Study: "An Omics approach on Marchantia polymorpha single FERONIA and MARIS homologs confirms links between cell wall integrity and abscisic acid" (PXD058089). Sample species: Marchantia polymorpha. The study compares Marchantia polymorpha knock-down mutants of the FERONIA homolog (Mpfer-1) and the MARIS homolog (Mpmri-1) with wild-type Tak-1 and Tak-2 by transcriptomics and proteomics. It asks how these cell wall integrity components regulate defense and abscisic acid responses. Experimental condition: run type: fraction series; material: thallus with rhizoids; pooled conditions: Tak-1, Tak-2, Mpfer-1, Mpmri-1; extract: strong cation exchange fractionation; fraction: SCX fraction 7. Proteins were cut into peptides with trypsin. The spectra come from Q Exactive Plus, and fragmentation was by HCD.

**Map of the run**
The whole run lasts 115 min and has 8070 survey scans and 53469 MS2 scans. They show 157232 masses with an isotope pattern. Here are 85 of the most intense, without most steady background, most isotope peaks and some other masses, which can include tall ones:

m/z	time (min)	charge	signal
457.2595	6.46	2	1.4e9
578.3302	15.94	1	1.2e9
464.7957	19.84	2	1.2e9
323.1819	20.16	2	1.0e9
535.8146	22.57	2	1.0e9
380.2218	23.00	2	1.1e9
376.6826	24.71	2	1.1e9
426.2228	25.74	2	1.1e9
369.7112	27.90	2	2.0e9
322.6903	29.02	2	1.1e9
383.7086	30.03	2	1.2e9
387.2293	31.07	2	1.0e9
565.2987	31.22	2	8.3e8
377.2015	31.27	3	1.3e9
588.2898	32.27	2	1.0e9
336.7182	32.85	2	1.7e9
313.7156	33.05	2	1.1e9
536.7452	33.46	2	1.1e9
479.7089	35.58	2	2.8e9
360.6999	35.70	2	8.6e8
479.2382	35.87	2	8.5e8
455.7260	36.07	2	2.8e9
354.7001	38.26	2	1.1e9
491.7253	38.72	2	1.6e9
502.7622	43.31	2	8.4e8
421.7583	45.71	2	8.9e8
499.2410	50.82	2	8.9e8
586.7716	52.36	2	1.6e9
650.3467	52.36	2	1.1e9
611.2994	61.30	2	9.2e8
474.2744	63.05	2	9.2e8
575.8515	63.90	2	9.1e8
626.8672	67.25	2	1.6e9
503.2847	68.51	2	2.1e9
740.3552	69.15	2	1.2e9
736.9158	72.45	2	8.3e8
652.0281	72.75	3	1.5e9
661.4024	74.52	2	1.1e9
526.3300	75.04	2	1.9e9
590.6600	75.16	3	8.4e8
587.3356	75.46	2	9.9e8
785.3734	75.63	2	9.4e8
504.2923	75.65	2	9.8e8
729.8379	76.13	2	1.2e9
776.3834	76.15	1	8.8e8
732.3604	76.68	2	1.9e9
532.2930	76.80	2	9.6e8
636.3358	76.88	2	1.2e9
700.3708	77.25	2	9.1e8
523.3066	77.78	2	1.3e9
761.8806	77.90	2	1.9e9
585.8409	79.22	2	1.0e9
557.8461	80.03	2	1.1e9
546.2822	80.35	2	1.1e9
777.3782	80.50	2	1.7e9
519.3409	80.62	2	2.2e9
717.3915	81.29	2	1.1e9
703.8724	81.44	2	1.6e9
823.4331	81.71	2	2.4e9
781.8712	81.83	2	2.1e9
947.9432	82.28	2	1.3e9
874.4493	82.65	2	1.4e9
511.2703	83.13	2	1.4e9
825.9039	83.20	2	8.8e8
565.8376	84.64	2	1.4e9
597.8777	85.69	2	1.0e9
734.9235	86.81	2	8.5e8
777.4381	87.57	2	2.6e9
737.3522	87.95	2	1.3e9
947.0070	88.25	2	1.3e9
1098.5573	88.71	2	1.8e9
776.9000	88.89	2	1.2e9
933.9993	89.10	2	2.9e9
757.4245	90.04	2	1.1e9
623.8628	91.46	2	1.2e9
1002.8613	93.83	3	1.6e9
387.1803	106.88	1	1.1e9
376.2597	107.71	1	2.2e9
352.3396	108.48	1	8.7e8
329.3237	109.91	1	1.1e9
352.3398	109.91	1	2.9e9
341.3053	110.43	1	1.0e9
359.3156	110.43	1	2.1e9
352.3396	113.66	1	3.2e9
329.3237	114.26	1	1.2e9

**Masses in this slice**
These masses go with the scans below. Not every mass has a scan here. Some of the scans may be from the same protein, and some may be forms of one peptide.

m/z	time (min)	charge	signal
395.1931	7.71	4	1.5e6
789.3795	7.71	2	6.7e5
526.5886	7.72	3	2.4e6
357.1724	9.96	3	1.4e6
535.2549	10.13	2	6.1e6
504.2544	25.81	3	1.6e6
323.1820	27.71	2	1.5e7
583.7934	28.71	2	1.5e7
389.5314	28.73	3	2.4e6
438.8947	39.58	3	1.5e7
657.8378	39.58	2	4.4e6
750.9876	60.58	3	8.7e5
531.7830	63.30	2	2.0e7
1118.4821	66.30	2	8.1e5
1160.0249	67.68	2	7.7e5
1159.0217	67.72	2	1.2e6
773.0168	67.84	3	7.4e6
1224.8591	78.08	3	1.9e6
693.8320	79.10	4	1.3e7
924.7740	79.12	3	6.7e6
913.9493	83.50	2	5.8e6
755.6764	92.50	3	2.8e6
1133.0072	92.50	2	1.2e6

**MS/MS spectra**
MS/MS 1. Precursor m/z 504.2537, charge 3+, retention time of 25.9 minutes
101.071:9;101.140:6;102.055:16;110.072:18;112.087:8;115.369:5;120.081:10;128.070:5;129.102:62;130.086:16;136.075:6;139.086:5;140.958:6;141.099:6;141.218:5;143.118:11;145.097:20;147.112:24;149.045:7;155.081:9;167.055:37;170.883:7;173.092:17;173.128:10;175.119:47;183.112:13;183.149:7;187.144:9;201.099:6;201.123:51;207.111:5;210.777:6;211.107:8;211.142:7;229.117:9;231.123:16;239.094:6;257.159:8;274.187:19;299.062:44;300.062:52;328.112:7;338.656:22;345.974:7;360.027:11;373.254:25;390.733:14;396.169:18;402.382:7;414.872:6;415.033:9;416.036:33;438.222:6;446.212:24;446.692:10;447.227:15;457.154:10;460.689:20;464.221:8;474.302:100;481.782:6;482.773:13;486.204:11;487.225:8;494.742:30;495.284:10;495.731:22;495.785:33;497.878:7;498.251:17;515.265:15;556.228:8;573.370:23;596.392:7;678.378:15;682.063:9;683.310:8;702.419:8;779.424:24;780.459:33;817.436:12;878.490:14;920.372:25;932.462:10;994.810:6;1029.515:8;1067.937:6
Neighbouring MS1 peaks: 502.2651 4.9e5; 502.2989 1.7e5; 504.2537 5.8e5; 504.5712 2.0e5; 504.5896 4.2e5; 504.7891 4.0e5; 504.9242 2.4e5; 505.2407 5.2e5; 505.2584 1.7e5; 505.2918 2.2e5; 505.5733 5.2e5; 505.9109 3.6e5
Ion assignments: y1+ +R at 175.119, y2+ +V at 274.187, y3+ +V at 373.254, y4+ +T at 474.302, y5+ +V at 573.370, y6+ +E at 702.419, y7+ +D at 817.436, y8+ +D at 932.462, y9+ +P at 1029.515, y9++ at 515.265, b3++ +ESK at 173.092, y2-NH3+ at 257.159, b4-H2O+ at 464.221, b6-H2O++ at 338.656, b7-H2O++ at 396.169, b8-H2O+ at 920.372, b8-H2O++ at 460.689, a1+ at 102.055, parent-H2O+++ at 498.251, int. PDD at 328.112, int. PDDE at 457.154, imm H at 110.072, imm R-NH3 at 112.087
Peptide candidates:
* ESKHPDDEVTVVR: secure, 99%
Source protein: LysM domain-containing protein (AXG93_4448s1050, A0A176VD03)

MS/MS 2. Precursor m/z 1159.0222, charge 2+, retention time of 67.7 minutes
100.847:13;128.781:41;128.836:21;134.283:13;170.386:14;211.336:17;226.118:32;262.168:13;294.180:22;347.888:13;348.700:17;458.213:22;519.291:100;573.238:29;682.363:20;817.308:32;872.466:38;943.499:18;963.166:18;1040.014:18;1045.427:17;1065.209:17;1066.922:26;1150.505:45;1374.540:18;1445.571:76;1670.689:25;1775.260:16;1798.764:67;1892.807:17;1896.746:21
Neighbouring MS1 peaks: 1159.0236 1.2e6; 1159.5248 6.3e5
Ion assignments: y2+ +FK at 294.180, y4+ +PQ at 519.291, y7+ +PQQ at 872.466, y8+ +A at 943.499, b3+ +RWD at 458.213, b4+ +D at 573.238, b6+ +ED at 817.308, b8+ +EV at 1045.427, b11+ +EAE at 1374.540, b12+ +A at 1445.571, b14+ +PQ at 1670.689, b15+ +Q at 1798.764, parent-NH3++ at 1150.505, int. PQ at 226.118
Peptide candidates:
* RWDDEDEVEAEAPQQPQFK: secure, 99%
Source protein: LysM domain-containing protein (AXG93_4448s1050, A0A176VD03)

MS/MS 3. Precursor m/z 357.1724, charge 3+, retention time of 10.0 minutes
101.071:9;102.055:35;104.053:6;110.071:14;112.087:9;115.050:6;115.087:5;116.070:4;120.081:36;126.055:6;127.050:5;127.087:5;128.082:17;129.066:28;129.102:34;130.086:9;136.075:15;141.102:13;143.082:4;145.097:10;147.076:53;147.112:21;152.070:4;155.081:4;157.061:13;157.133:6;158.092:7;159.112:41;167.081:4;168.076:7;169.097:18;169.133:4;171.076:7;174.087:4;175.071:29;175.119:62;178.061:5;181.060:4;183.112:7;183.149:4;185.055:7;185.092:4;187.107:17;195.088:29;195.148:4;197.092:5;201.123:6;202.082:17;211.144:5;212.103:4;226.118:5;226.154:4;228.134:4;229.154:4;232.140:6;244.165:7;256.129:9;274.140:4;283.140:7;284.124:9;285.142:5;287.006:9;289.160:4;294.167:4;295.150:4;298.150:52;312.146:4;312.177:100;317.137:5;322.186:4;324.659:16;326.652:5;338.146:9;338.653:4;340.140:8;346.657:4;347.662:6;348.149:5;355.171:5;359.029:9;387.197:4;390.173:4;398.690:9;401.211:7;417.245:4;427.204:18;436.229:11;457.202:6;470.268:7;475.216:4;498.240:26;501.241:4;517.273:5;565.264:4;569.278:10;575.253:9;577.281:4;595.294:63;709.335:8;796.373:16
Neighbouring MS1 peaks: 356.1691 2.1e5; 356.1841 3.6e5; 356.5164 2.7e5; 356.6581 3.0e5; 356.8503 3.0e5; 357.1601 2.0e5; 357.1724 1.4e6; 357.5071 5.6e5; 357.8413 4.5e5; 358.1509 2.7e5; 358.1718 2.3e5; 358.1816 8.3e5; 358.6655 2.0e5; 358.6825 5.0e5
Ion assignments: y1+ +R at 175.119, y2+ +H at 312.177, y3+ +D at 427.204, y4+ +A at 498.240, y5+ +P at 595.294, y5++ at 298.150, y6+ +N at 709.335, y6++ at 355.171, y7+ +S at 796.373, y7++ at 398.690, b2+ +SS at 175.071, b3+ +V at 274.140, b5+ +SN at 475.216, y1-NH3+ at 158.092, y2-H2O+ at 294.167, y2-NH3+ at 295.150, y5-H2O+ at 577.281, y6-NH3++ at 346.657, y7-NH3++ at 390.173, b2-H2O+ at 157.061, b3-H2O+ at 256.129, b5-H2O+ at 457.202, a2+ at 147.076, int. PA-CO at 141.102, int. SV-CO at 159.112, int. PA at 169.097, int. SN-CO at 174.087, int. SV at 187.107, int. SN at 202.082, int. NP at 212.103, int. NPA at 283.140, int. PAD at 284.124, imm H at 110.071, imm R-NH3 at 112.087
Peptide candidates:
* SSVSNPADHR: secure, 99%
Source protein: LysM domain-containing protein (AXG93_4448s1050, A0A176VD03)

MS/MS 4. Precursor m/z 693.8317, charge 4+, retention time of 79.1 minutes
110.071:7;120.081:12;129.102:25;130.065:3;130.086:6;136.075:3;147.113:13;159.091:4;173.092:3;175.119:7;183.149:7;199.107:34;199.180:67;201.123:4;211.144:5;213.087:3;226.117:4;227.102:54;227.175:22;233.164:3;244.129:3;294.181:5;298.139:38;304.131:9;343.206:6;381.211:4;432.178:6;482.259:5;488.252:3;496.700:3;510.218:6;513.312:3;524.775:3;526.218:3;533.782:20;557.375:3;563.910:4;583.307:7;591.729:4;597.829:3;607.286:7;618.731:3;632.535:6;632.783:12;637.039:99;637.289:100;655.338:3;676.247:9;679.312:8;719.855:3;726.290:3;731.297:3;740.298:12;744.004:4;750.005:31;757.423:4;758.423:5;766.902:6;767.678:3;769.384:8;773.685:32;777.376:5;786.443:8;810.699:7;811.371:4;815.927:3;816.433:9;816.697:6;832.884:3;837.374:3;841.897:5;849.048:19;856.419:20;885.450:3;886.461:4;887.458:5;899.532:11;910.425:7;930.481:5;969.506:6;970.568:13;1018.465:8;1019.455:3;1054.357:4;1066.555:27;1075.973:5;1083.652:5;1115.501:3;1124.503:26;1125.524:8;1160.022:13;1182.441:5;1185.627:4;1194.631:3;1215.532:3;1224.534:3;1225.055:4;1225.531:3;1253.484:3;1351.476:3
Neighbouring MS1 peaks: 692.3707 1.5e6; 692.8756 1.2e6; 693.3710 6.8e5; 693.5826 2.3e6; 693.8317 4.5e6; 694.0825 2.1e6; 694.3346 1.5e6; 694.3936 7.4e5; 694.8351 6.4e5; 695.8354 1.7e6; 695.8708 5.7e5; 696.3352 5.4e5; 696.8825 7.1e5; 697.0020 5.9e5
Ion assignments: y1+ +K at 147.113, y2+ +F at 294.181, y3+ +S at 381.211, y4+ +T at 482.259, y5+ +T at 583.307, y6+ +W at 769.384, y7+ +S at 856.419, y8+ +L at 969.506, y9+ +P at 1066.555, y9++ at 533.782, y10++ +K at 597.829, y11++ +D at 655.338, y13++ +DE at 777.376, y14++ +E at 841.897, y15++ +H at 910.425, y15+++ at 607.286, y17++ +SE at 1018.465, y17+++ at 679.312, y18++ +D at 1075.973, y19++ +P at 1124.503, y19+++ at 750.005, y20++ +A at 1160.022, y20+++ at 773.685, y21++ +E at 1224.534, y21+++ at 816.697, y22+++ +P at 849.048, y22++++ at 637.039, b2+ +LL at 227.175, y1-H2O+ at 129.102, y1-NH3+ at 130.086, y9-H2O++ at 524.775, y14-H2O++ at 832.884, y19-H2O++ at 1115.501, y21-H2O++ at 1215.532, a2+ at 199.180, int. LP-CO at 183.149, int. PE-CO at 199.107, int. LS at 201.123, int. LP at 211.144, int. PD at 213.087, int. PE at 227.102, int. DK at 244.129, int. PEA at 298.139, int. LSWT at 488.252, int. PEAPD at 510.218, imm H at 110.071, imm F at 120.081, imm W at 159.091, y22++++ iso1 at 637.289
Peptide candidates:
* LLPEAPDSEHEDEDKPLSWTTSFK via the M+1 peak: secure, 99%
Source protein: LysM domain-containing protein (AXG93_4448s1050, A0A176VD03)

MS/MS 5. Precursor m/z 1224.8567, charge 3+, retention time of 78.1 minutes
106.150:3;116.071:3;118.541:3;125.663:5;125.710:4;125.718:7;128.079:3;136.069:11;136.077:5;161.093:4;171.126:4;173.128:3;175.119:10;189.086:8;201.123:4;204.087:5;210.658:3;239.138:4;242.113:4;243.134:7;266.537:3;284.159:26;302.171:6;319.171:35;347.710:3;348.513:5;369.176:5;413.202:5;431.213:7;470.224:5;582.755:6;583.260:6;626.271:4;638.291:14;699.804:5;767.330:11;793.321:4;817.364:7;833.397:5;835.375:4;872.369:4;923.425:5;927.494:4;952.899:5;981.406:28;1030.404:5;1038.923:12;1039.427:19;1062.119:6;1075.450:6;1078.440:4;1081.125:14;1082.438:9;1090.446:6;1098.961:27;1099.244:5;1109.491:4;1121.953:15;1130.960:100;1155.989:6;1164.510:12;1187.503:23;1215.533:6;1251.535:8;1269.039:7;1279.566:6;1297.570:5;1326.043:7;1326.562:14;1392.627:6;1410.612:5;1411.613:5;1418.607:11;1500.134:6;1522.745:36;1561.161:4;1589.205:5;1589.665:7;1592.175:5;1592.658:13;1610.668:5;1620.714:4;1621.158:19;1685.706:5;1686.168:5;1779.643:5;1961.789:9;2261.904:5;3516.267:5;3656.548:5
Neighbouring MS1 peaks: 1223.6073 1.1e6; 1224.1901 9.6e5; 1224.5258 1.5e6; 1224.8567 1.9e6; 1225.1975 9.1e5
Ion assignments: y1+ +R at 175.119, y3+ +SG at 319.171, y6+ +GFD at 638.291, y7+ +E at 767.330, y10+ +PYH at 1164.510, y10++ at 582.755, y11+ +S at 1251.535, y11++ at 626.271, y12++ +M[Oxidation] at 699.804, y16++ at 952.899, y17+ +G at 1961.789, y17++ at 981.406, y18++ +N[Deamidated] at 1038.923, y19++ +S at 1082.438, y20++ +P at 1130.960, y21++ +L at 1187.503, y22++ +Y at 1269.039, y23++ +N at 1326.043, y25++ +GQ at 1418.607, y26++ +Y at 1500.134, y28++ +PS at 1592.175, b2+ +TS at 189.086, b3+ +L at 302.171, b4+ +E at 431.213, b8+ at 835.375, b12+ at 1297.570, y14-NH3+ at 1610.668, y18-NH3++ at 1030.404, y20-CH4SO++ at 1098.961, y20-H2O++ at 1121.953, b3-H2O+ at 284.159, b4-H2O+ at 413.202, b5-H2O+ at 470.224, b8-H2O+ at 817.364, b12-H2O+ at 1279.566, b13-H2O+ at 1392.627, a2+ at 161.093, int. SL-CO at 173.128, int. SL at 201.123, int. GPS at 242.113, int. LE at 243.134, imm Y at 136.077, y10++ iso1 at 583.260, y18++ iso1 at 1039.427
Peptide candidates:
* TSLEGPSYGQNYLPSN[Deamidated]GYNTQM[Oxidation]SPYHEGFDSGR via the M+2 peak: probable, 90%
Source protein: LysM domain-containing protein (AXG93_4448s1050, A0A176VD03)

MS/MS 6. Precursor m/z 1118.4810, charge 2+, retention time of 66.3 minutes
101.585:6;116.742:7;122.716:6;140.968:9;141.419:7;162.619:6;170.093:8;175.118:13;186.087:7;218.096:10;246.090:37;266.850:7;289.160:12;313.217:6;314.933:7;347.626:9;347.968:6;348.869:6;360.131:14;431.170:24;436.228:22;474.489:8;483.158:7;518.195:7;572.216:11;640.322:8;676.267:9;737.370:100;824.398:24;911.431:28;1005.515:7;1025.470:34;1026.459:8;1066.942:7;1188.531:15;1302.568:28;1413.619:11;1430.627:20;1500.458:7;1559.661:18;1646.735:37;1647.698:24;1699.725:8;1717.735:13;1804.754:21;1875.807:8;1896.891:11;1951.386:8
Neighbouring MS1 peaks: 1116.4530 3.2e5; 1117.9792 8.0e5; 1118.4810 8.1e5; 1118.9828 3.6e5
Ion assignments: y1+ +R at 175.118, y2+ +N at 289.160, y3+ +F at 436.228, y5+ +GF at 640.322, y6+ +P at 737.370, y7+ +S at 824.398, y8+ +S at 911.431, y9+ +N at 1025.470, y10+ +Y at 1188.531, y11+ +N at 1302.568, y12+ +Q at 1430.627, y13+ +E at 1559.661, y14+ +S at 1646.735, y15+ +A at 1717.735, y16+ +S at 1804.754, y17+ +A at 1875.807, b2+ +NM at 246.090, b3+ +N at 360.131, b4+ +A at 431.170, b5+ +S at 518.195, b7+ +AS at 676.267, y12-NH3+ at 1413.619, y15-H2O+ at 1699.725, b6-NH3+ at 572.216, a2+ at 218.096, int. NA at 186.087
Peptide candidates:
* NMNASASEQNYNSSPGFFNR via the M+1 peak: secure, 99%
Source protein: LysM domain-containing protein (AXG93_4448s1050, A0A176VD03)

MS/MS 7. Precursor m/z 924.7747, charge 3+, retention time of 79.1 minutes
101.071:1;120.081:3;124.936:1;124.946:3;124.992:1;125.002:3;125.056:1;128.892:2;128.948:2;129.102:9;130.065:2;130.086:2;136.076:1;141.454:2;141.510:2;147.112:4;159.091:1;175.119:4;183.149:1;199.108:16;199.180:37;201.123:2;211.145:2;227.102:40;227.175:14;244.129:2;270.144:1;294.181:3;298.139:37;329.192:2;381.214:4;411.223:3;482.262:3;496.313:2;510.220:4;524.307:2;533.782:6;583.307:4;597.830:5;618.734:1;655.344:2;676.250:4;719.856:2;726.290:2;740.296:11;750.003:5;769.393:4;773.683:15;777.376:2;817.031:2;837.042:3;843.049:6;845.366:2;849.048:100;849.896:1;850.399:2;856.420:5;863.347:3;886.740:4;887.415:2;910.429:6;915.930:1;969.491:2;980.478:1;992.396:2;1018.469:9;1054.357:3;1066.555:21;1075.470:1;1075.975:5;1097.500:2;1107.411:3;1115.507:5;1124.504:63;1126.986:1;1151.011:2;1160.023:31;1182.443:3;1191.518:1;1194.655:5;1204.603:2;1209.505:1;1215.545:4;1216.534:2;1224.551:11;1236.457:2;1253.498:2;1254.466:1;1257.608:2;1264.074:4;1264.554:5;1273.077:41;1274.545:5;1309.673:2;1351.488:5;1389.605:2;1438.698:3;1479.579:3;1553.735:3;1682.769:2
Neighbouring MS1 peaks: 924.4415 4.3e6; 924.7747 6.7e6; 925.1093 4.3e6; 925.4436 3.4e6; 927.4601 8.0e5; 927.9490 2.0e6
Ion assignments: y1+ +K at 147.112, y2+ +F at 294.181, y3+ +S at 381.214, y4+ +T at 482.262, y5+ +T at 583.307, y6+ +W at 769.393, y7+ +S at 856.420, y8+ +L at 969.491, y9+ +P at 1066.555, y9++ at 533.782, y10+ +K at 1194.655, y10++ at 597.830, y11+ +D at 1309.673, y11++ at 655.344, y12+ +E at 1438.698, y12++ at 719.856, y13+ +D at 1553.735, y13++ at 777.376, y14+ +E at 1682.769, y15++ +H at 910.429, y17++ +SE at 1018.469, y18++ +D at 1075.975, y19++ +P at 1124.504, y20++ +A at 1160.023, y21++ +E at 1224.551, y22++ +P at 1273.077, y22+++ at 849.048, y23+++ +L at 886.740, b2+ +LL at 227.175, b5+ +PEA at 524.307, y1-H2O+ at 129.102, y1-NH3+ at 130.086, y19-H2O++ at 1115.507, y20-H2O++ at 1151.011, y21-H2O++ at 1215.545, y22-H2O++ at 1264.074, y22-NH3++ at 1264.554, a2+ at 199.180, a5+ at 496.313, int. LP-CO at 183.149, int. PE-CO at 199.108, int. LS at 201.123, int. LP at 211.145, int. PE at 227.102, int. DK at 244.129, int. PEA at 298.139, int. LPEA at 411.223, int. PEAPD at 510.220, imm F at 120.081, imm W at 159.091
Peptide candidates:
* LLPEAPDSEHEDEDKPLSWTTSFK via the M+1 peak: secure, 99%
Source protein: LysM domain-containing protein (AXG93_4448s1050, A0A176VD03)

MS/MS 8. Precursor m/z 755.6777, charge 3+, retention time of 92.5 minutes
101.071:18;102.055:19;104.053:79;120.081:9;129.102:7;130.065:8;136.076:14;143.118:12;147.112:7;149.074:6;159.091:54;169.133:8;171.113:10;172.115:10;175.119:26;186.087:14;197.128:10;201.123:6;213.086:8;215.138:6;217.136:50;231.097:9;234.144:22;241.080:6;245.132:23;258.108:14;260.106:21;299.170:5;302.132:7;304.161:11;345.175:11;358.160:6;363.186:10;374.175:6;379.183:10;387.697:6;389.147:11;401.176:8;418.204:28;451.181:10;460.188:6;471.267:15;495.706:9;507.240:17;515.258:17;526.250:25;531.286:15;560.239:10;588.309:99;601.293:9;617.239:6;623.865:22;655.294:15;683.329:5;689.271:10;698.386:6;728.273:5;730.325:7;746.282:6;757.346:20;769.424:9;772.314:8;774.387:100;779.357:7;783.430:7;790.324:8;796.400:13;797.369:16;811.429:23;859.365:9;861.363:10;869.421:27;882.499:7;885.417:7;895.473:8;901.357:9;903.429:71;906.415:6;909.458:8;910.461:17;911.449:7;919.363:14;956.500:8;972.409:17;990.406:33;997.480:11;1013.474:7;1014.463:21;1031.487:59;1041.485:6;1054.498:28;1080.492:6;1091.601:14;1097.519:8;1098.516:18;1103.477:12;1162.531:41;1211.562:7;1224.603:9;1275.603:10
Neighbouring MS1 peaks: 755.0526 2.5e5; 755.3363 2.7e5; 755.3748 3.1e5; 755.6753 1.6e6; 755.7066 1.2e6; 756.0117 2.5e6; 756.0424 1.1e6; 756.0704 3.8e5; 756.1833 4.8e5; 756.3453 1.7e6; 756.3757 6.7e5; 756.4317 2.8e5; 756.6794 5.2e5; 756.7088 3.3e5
Ion assignments: y1+ +R at 175.119, y2+ +E at 304.161, y3+ +N at 418.204, y4+ +L at 531.286, y5+ +G at 588.309, y6+ +W at 774.387, y6++ at 387.697, y7+ +E at 903.429, y8+ +Q at 1031.487, y9+ +M at 1162.531, y10+ +L at 1275.603, b2+ +ML at 245.132, b3+ +E at 374.175, b5+ +DA at 560.239, b6+ +E at 689.271, b7+ +T at 790.324, b8+ +E at 919.363, b9+ +A at 990.406, b10+ +L at 1103.477, y3-NH3+ at 401.176, y6-NH3++ at 379.183, y7-H2O+ at 885.417, y8-H2O+ at 1013.474, y8-NH3+ at 1014.463, y8-H2O++ at 507.240, b7-H2O+ at 772.314, b8-H2O+ at 901.357, b9-H2O+ at 972.409, a2+ at 217.136, int. GL-CO at 143.118, int. GL at 171.113, int. ET-H2O at 213.086, int. ET at 231.097, int. QE at 258.108, int. MQ at 260.106, int. AET at 302.132, int. LED at 358.160, int. MQE at 389.147, imm Q at 101.071, imm E at 102.055, imm M at 104.053, imm W at 159.091
Peptide candidates:
* MLEDAETEALMQEWGLNER: secure, 99%
Source protein: LysM domain-containing protein (AXG93_4448s1050, A0A176VD03)

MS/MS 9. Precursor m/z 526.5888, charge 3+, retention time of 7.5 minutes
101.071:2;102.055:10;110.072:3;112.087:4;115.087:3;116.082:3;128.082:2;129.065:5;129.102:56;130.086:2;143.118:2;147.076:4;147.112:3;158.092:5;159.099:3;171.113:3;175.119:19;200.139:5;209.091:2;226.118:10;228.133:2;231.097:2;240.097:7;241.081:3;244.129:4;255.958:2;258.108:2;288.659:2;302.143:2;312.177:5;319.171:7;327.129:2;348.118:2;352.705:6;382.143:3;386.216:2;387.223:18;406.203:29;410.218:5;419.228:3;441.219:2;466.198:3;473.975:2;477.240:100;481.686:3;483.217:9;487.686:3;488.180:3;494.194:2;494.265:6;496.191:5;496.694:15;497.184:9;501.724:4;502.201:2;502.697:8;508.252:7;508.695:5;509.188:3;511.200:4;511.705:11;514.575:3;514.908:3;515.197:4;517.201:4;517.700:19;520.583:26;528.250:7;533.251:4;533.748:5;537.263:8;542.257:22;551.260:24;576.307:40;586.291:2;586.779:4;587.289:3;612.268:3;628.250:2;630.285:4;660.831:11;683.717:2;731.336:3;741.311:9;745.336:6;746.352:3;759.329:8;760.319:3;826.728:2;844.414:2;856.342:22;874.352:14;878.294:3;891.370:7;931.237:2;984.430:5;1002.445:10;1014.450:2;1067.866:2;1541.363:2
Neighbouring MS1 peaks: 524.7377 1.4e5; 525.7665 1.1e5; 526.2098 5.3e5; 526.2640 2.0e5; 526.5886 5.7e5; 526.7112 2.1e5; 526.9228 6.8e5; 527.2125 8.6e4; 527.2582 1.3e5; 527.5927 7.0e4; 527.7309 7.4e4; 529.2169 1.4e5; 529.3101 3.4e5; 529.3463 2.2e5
Ion assignments: y1+ +R at 175.119, y3+ +GS at 319.171, y4+ +S at 406.203, y5+ +A at 477.240, y6+ +V at 576.307, y6++ at 288.659, y7++ +K at 352.705, y8++ +D at 410.218, y12++ at 660.831, b2+ +EQ at 258.108, b5+ +SRE at 630.285, b6+ +E at 759.329, b7+ +D at 874.352, b8+ +K at 1002.445, b8++ at 501.724, b9++ +V at 551.260, b10++ +A at 586.779, y1-NH3+ at 158.092, y3-NH3+ at 302.143, b2-H2O+ at 240.097, b2-NH3+ at 241.081, b3-H2O+ at 327.129, b5-H2O+ at 612.268, b6-H2O+ at 741.311, b7-H2O+ at 856.342, b8-H2O+ at 984.430, b9-H2O++ at 542.257, a1+ at 102.055, parent-H2O+++ at 520.583, int. VA-CO at 143.118, int. VA at 171.113, int. DK at 244.129, imm Q at 101.071, imm R-NH3 at 112.087
Peptide candidates:
* EQSREEDKVASGSR: secure, 99%
Source protein: LysM domain-containing protein (AXG93_4448s1050, A0A176VD03)

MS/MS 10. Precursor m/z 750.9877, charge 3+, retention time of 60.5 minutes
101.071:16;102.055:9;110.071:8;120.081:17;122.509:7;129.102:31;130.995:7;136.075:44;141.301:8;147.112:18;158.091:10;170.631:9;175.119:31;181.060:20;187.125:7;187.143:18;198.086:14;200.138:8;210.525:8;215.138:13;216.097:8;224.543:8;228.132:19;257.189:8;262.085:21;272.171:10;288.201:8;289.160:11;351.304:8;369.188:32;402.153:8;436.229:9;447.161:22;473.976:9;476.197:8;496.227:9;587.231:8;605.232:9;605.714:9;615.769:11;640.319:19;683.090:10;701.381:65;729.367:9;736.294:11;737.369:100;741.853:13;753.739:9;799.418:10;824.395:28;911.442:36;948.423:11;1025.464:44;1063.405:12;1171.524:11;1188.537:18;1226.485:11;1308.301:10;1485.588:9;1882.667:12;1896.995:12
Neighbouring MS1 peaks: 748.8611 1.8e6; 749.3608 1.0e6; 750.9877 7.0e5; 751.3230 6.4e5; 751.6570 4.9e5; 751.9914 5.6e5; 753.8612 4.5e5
Ion assignments: y1+ +R at 175.119, y2+ +N at 289.160, y3+ +F at 436.229, y5+ +GF at 640.319, y6+ +P at 737.369, y6++ at 369.188, y7+ +S at 824.395, y8+ +S at 911.442, y9+ +N at 1025.464, y10+ +Y at 1188.537, b2+ +NM[Oxidation] at 262.085, b4+ +NA at 447.161, b6+ +SA at 605.232, b10+ at 1063.405, b11+ +Y at 1226.485, y1-NH3+ at 158.091, y10-NH3+ at 1171.524, b2-CH4SO+ at 198.086, b6-H2O+ at 587.231, imm Q at 101.071, imm E at 102.055, imm F at 120.081, imm Y at 136.075
Peptide candidates:
* NM[Oxidation]NASASEQNYNSSPGFFNR: secure, 99%
Source protein: LysM domain-containing protein (AXG93_4448s1050, A0A176VD03)

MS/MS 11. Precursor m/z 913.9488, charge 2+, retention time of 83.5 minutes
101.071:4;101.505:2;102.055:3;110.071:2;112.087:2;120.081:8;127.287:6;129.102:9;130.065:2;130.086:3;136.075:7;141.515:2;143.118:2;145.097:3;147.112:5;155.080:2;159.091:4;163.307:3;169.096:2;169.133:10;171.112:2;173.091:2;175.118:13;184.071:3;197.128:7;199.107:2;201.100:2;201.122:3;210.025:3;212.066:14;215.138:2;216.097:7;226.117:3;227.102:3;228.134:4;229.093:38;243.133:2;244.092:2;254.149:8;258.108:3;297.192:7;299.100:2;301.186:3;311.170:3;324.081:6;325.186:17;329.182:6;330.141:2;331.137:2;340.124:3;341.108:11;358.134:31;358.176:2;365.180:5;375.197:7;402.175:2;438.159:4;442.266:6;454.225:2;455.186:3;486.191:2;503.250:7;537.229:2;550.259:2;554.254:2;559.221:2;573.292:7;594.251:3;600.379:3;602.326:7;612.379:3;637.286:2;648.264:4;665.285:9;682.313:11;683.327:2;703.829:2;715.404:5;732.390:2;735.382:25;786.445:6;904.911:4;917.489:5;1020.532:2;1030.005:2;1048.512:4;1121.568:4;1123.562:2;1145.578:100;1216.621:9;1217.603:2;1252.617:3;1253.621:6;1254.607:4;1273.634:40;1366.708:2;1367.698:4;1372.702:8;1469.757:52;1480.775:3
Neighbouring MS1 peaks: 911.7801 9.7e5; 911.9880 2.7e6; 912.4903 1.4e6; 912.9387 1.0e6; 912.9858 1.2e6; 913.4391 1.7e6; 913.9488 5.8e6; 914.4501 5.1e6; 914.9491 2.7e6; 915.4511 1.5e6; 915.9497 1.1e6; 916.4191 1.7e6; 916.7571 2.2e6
Ion assignments: y1+ +R at 175.118, y3+ +AE at 375.197, y4+ +Q at 503.250, y5+ +V at 602.326, y6+ +L at 715.404, y7+ +A at 786.445, y8+ +M at 917.489, y10+ +PM at 1145.578, y10++ at 573.292, y11+ +A at 1216.621, y12+ +G at 1273.634, y13+ +V at 1372.702, y14+ +P at 1469.757, y14++ at 735.382, b2+ +NN at 229.093, b3+ +E at 358.134, b4+ +P at 455.186, b5+ +V at 554.254, b7+ +GA at 682.313, b2-NH3+ at 212.066, b3-H2O+ at 340.124, b3-NH3+ at 341.108, b4-NH3+ at 438.159, b5-NH3+ at 537.229, b6-NH3+ at 594.251, b7-NH3+ at 665.285, a2+ at 201.100, a3+ at 330.141, int. AP at 169.096, int. PV-CO at 169.133, int. PV at 197.128, int. EP-CO at 199.107, int. NE-CO at 216.097, int. GAP at 226.117, int. EP at 227.102, int. VQ at 228.134, int. NE at 244.092, int. PVG at 254.149, int. PVGA at 325.186, imm Q at 101.071, imm E at 102.055, imm R-NH3 at 112.087
Peptide candidates:
* NNEPVGAPMMALVQAER: secure, 99%
Source protein: LysM domain-containing protein (AXG93_4448s1050, A0A176VD03)

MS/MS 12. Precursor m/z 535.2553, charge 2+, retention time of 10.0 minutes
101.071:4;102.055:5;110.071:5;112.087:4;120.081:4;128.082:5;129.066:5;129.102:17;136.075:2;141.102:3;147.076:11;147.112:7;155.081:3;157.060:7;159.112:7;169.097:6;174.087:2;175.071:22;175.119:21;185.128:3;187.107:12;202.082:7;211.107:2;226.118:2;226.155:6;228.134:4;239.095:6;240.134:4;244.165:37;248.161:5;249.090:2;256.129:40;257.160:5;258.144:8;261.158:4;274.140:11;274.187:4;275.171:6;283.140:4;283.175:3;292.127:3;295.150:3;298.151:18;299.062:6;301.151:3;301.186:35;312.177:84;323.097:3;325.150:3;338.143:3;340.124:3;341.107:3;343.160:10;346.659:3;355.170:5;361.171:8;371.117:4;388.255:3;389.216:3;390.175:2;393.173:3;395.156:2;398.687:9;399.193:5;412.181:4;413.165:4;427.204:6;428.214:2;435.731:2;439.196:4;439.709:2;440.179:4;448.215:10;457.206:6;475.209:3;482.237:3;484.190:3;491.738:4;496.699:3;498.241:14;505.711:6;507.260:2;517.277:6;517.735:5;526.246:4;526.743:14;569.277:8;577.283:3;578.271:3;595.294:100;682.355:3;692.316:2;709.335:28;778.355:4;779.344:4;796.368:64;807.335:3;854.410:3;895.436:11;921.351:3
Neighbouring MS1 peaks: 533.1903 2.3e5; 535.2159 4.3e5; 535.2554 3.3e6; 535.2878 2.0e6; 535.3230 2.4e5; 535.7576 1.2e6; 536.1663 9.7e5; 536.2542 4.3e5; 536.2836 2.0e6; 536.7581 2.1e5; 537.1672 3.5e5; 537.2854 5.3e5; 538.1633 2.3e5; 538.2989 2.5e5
The same neutral mass as scan 3, at another charge and at about the same time. The peaks in common include scan 3's y3+, y4+, y5+, y5++, y6+, y6++, y7+ and y7++.
Ion assignments: y1+ +R at 175.119, y2+ +H at 312.177, y3+ +D at 427.204, y4+ +A at 498.241, y5+ +P at 595.294, y5++ at 298.151, y6+ +N at 709.335, y6++ at 355.170, y7+ +S at 796.368, y7++ at 398.687, y8+ +V at 895.436, y9++ +S at 491.738, b2+ +SS at 175.071, b3+ +V at 274.140, b4+ +S at 361.171, b5+ +N at 475.209, y2-NH3+ at 295.150, y5-H2O+ at 577.283, y5-NH3+ at 578.271, y6-NH3+ at 692.316, y6-NH3++ at 346.659, y7-H2O+ at 778.355, y7-NH3+ at 779.344, y7-NH3++ at 390.175, y8-NH3++ at 439.709, b2-H2O+ at 157.060, b3-H2O+ at 256.129, b4-H2O+ at 343.160, b5-H2O+ at 457.206, b9-H2O++ at 439.196, a2+ at 147.076, parent-H2O++ at 526.246, parent-NH3++ at 526.743, int. PA-CO at 141.102, int. SV-CO at 159.112, int. PA at 169.097, int. SN-CO at 174.087, int. SV at 187.107, int. SN at 202.082, int. NPA at 283.140, int. VSN at 301.151, imm H at 110.071, imm R-NH3 at 112.087
Peptide candidates:
* SSVSNPADHR: secure, 99%
Source protein: LysM domain-containing protein (AXG93_4448s1050, A0A176VD03)

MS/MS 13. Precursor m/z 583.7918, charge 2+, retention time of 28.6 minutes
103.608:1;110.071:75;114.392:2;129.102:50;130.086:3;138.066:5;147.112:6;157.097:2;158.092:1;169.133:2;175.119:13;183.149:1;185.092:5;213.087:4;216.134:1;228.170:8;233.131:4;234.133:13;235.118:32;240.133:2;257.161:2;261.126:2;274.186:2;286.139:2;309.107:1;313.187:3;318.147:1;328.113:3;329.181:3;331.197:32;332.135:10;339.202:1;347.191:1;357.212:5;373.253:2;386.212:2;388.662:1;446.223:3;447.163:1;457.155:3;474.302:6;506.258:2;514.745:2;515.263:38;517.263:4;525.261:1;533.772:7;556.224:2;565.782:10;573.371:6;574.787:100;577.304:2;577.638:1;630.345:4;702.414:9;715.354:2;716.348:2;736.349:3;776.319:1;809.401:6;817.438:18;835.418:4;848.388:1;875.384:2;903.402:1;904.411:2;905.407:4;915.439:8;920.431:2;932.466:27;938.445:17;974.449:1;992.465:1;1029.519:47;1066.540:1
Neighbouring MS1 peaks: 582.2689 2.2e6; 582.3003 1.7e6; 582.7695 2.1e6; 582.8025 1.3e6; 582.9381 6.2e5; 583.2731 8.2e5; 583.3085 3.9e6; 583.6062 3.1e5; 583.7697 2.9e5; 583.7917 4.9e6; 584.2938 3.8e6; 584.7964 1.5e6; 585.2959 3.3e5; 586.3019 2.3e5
Against scan 1, this peptide measures about 344.17 Da lighter. The peaks in common include scan 1's y3+, y4+, y5+, y6+, y7+, y8+, y9+ and y9++.
Ion assignments: y1+ +R at 175.119, y2+ +V at 274.186, y3+ +V at 373.253, y4+ +T at 474.302, y5+ +V at 573.371, y6+ +E at 702.414, y7+ +D at 817.438, y8+ +D at 932.466, y9+ +P at 1029.519, y9++ at 515.263, b2+ +HP at 235.118, b9+ at 992.465, y1-NH3+ at 158.092, y2-NH3+ at 257.161, y8-NH3+ at 915.439, y9-H2O++ at 506.258, b3-H2O+ at 332.135, b4-H2O+ at 447.163, b7-H2O+ at 776.319, b7-H2O++ at 388.662, b8-H2O+ at 875.384, b9-H2O+ at 974.449, parent-H2O++ at 574.787, int. PD-CO at 185.092, int. PD at 213.087, int. PDD at 328.113, int. PDDE at 457.155, int. PDDEV at 556.224, imm H at 110.071
Peptide candidates:
* HPDDEVTVVR: secure, 99%
Source protein: LysM domain-containing protein (AXG93_4448s1050, A0A176VD03)

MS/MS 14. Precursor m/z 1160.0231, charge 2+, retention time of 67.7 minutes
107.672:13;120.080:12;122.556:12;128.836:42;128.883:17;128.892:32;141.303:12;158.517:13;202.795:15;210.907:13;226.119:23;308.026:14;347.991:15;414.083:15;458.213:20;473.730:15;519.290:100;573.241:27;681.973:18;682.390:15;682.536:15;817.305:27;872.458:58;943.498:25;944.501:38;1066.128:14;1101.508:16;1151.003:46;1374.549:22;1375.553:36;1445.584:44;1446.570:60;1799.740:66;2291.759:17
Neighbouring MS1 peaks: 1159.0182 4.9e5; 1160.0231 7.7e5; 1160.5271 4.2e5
Ion assignments: y4+ at 519.290, y7+ +PQQ at 872.458, y8+ +A at 943.498, b3+ +RWD at 458.213, b4+ +D at 573.241, b6+ +ED at 817.305, b11+ at 1374.549, b12+ +A at 1445.584, imm F at 120.080, y8+ iso1 at 944.501, b11+ iso1 at 1375.553
Peptide candidates:
* RWDDEDEVEAEAPQQPQFK via the M+2 peak: probable, 90%
Source protein: LysM domain-containing protein (AXG93_4448s1050, A0A176VD03)

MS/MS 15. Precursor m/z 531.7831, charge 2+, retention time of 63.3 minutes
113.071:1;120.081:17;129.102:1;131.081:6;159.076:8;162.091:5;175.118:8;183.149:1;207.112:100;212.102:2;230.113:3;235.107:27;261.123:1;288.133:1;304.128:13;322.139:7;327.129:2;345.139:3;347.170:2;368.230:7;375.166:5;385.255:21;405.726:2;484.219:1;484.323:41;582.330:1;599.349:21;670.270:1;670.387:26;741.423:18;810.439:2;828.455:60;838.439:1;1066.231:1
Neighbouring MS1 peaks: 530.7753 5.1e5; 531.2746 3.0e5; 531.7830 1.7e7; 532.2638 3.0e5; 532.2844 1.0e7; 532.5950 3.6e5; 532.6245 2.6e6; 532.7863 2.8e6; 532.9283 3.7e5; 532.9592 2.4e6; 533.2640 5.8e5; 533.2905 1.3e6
Ion assignments: y1+ +R at 175.118, y3+ +PI at 385.255, y4+ +V at 484.323, y5+ +D at 599.349, y6+ +A at 670.387, y7+ +A at 741.423, y8+ +S at 828.455, b2+ +SF at 235.107, b3+ +S at 322.139, y3-NH3+ at 368.230, y8-H2O+ at 810.439, y8-H2O++ at 405.726, b3-H2O+ at 304.128, b4-H2O+ at 375.166, a2+ at 207.112, int. SA-CO at 131.081, int. SA at 159.076, int. SAA-H2O at 212.102, int. SAA at 230.113, int. SAAD at 345.139, imm F at 120.081
Peptide candidates:
* SFSAADVPIR: secure, 99%
Source protein: LysM domain-containing protein (AXG93_4448s1050, A0A176VD03)

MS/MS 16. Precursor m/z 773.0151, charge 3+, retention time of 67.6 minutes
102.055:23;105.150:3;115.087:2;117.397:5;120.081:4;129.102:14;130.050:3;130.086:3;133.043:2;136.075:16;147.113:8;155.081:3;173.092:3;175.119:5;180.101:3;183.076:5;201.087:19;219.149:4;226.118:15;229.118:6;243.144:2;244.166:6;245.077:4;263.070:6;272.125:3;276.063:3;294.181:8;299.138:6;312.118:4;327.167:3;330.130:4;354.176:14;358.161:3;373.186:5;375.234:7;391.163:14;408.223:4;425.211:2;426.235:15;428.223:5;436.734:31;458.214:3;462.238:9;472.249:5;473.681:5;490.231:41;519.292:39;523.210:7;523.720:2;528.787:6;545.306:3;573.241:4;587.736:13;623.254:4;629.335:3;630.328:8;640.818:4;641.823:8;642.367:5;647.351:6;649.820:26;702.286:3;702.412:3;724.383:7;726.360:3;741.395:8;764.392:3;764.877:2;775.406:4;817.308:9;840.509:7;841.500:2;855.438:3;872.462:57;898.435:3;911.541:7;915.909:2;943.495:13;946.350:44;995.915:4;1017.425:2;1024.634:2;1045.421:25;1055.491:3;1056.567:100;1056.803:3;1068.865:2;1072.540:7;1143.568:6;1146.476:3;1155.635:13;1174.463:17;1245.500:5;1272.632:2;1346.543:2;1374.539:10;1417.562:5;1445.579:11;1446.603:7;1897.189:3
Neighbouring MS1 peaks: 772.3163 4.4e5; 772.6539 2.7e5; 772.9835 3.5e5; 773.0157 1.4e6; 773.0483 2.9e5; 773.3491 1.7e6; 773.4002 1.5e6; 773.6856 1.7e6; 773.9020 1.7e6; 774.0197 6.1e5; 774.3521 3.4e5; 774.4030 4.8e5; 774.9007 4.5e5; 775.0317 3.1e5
Same neutral mass as scan 2, in a different charge state and at about the same time. Recurring here: scan 2's b6+, b8+, b11+, b12+, y2+, y4+, y7+ and y8+.
Ion assignments: y1+ +K at 147.113, y2+ +F at 294.181, y4+ +PQ at 519.292, y5+ +Q at 647.351, y6+ +Q at 775.406, y7+ +P at 872.462, y7++ at 436.734, y8+ +A at 943.495, y8++ at 472.249, y9+ +E at 1072.540, y10+ +A at 1143.568, y11+ +E at 1272.632, b3+ +RWD at 458.214, b4+ +D at 573.241, b5+ +E at 702.286, b6+ +D at 817.308, b7+ +E at 946.350, b7++ at 473.681, b8+ +V at 1045.421, b8++ at 523.210, b9+ +E at 1174.463, b9++ at 587.736, b10+ +A at 1245.500, b10++ at 623.254, b11+ +E at 1374.539, b12+ +A at 1445.579, y1-H2O+ at 129.102, y1-NH3+ at 130.086, y5-NH3+ at 630.328, y7-NH3+ at 855.438, y7-NH3++ at 428.223, a8+ at 1017.425, a11+ at 1346.543, int. EA-CO at 173.092, int. EA-H2O at 183.076, int. EA at 201.087, int. PQ at 226.118, int. EV at 229.118, int. DE at 245.077, int. AEA at 272.125, int. EAE-H2O at 312.118, int. EAE at 330.130, int. PQQ at 354.176, int. EVE at 358.161, int. PQF at 373.186, int. APQQ at 425.211, int. PQQPQF at 726.360, imm E at 102.055, imm F at 120.081
Peptide candidates:
* RWDDEDEVEAEAPQQPQFK: secure, 99%
Source protein: LysM domain-containing protein (AXG93_4448s1050, A0A176VD03)

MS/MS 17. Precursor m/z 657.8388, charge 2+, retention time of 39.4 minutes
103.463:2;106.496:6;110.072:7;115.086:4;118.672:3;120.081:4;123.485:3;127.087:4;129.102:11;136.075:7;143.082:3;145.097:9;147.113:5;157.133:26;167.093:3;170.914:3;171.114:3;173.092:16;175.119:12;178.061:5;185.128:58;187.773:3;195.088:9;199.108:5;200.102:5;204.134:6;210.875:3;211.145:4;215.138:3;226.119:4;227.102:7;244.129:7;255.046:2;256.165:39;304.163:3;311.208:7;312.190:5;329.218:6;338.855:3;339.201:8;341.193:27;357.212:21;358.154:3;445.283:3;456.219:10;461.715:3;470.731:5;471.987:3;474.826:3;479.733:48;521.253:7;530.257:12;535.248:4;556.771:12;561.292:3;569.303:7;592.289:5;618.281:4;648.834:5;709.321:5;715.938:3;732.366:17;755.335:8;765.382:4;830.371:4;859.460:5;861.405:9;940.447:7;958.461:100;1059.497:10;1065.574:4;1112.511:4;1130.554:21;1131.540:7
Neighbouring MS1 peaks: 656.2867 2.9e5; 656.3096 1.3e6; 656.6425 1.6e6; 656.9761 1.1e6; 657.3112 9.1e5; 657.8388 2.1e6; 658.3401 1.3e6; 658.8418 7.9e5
Ion assignments: y1+ +K at 147.113, y2+ +G at 204.134, y3+ +H at 341.193, y4+ +D at 456.219, y5+ +I at 569.303, y6+ +Y at 732.366, y7+ +E at 861.405, y8+ +P at 958.461, y8++ at 479.733, y9++ +T at 530.257, y10+ +A at 1130.554, b2+ +LA at 185.128, b3+ +A at 256.165, b4+ +T at 357.212, b8+ at 859.460, y1-H2O+ at 129.102, y8-H2O+ at 940.447, y8-H2O++ at 470.731, y9-H2O++ at 521.253, y10-H2O++ at 556.771, y11-H2O++ at 592.289, b4-H2O+ at 339.201, a2+ at 157.133, a4+ at 329.218, parent-H2O++ at 648.834, int. AA-CO at 115.086, int. AA at 143.082, int. AT-CO at 145.097, int. HG-CO at 167.093, int. TP-CO at 171.114, int. AT at 173.092, int. HG at 195.088, int. TP at 199.108, int. AAT-H2O at 226.119, int. PE at 227.102, int. AAT at 244.129, int. PEYIDH at 755.335, imm H at 110.072, imm Y at 136.075
Peptide candidates:
* LAATPEYIDHGK: secure, 99%
Source protein: LysM domain-containing protein (AXG93_4448s1050, A0A176VD03)

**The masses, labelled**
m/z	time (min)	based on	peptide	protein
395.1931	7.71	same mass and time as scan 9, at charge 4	EQSREEDKVASGSR	LysM domain-containing protein (A0A176VD03)
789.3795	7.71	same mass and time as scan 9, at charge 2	EQSREEDKVASGSR	LysM domain-containing protein (A0A176VD03)
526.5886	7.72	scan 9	EQSREEDKVASGSR	LysM domain-containing protein (A0A176VD03)
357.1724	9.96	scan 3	SSVSNPADHR	LysM domain-containing protein (A0A176VD03)
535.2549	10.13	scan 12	SSVSNPADHR	LysM domain-containing protein (A0A176VD03)
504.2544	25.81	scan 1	ESKHPDDEVTVVR	LysM domain-containing protein (A0A176VD03)
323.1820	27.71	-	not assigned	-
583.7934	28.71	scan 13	HPDDEVTVVR	LysM domain-containing protein (A0A176VD03)
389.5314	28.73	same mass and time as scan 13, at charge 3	HPDDEVTVVR	LysM domain-containing protein (A0A176VD03)
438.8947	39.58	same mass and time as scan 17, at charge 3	LAATPEYIDHGK	LysM domain-containing protein (A0A176VD03)
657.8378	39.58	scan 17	LAATPEYIDHGK	LysM domain-containing protein (A0A176VD03)
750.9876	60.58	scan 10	NM[Oxidation]NASASEQNYNSSPGFFNR	LysM domain-containing protein (A0A176VD03)
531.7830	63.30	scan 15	SFSAADVPIR	LysM domain-containing protein (A0A176VD03)
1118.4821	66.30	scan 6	NMNASASEQNYNSSPGFFNR via the M+1 peak	LysM domain-containing protein (A0A176VD03)
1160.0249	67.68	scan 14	RWDDEDEVEAEAPQQPQFK via the M+2 peak	LysM domain-containing protein (A0A176VD03)
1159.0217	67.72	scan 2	RWDDEDEVEAEAPQQPQFK	LysM domain-containing protein (A0A176VD03)
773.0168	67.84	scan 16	RWDDEDEVEAEAPQQPQFK	LysM domain-containing protein (A0A176VD03)
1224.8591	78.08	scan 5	TSLEGPSYGQNYLPSN[Deamidated]GYNTQM[Oxidation]SPYHEGFDSGR via the M+2 peak	LysM domain-containing protein (A0A176VD03)
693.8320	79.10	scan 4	LLPEAPDSEHEDEDKPLSWTTSFK via the M+1 peak	LysM domain-containing protein (A0A176VD03)
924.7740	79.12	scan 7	LLPEAPDSEHEDEDKPLSWTTSFK via the M+1 peak	LysM domain-containing protein (A0A176VD03)
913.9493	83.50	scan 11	NNEPVGAPMMALVQAER	LysM domain-containing protein (A0A176VD03)
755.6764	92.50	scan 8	MLEDAETEALMQEWGLNER	LysM domain-containing protein (A0A176VD03)
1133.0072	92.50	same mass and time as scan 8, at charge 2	MLEDAETEALMQEWGLNER	LysM domain-containing protein (A0A176VD03)

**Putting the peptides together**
- Scans 1, 2, 3, 4, 5, 6, 7, 8, 9, 10, 11, 12, 13, 14, 15, 16 and 17: 12 peptides of LysM domain-containing protein (AXG93_4448s1050, A0A176VD03). These scans cover residues 543-566, 669-678, 730-739, 800-811, 946-958, 966-979, 1053-1072, 1214-1232, 1356-1388, 1589-1605 and 1628-1646 of its 1783 residues.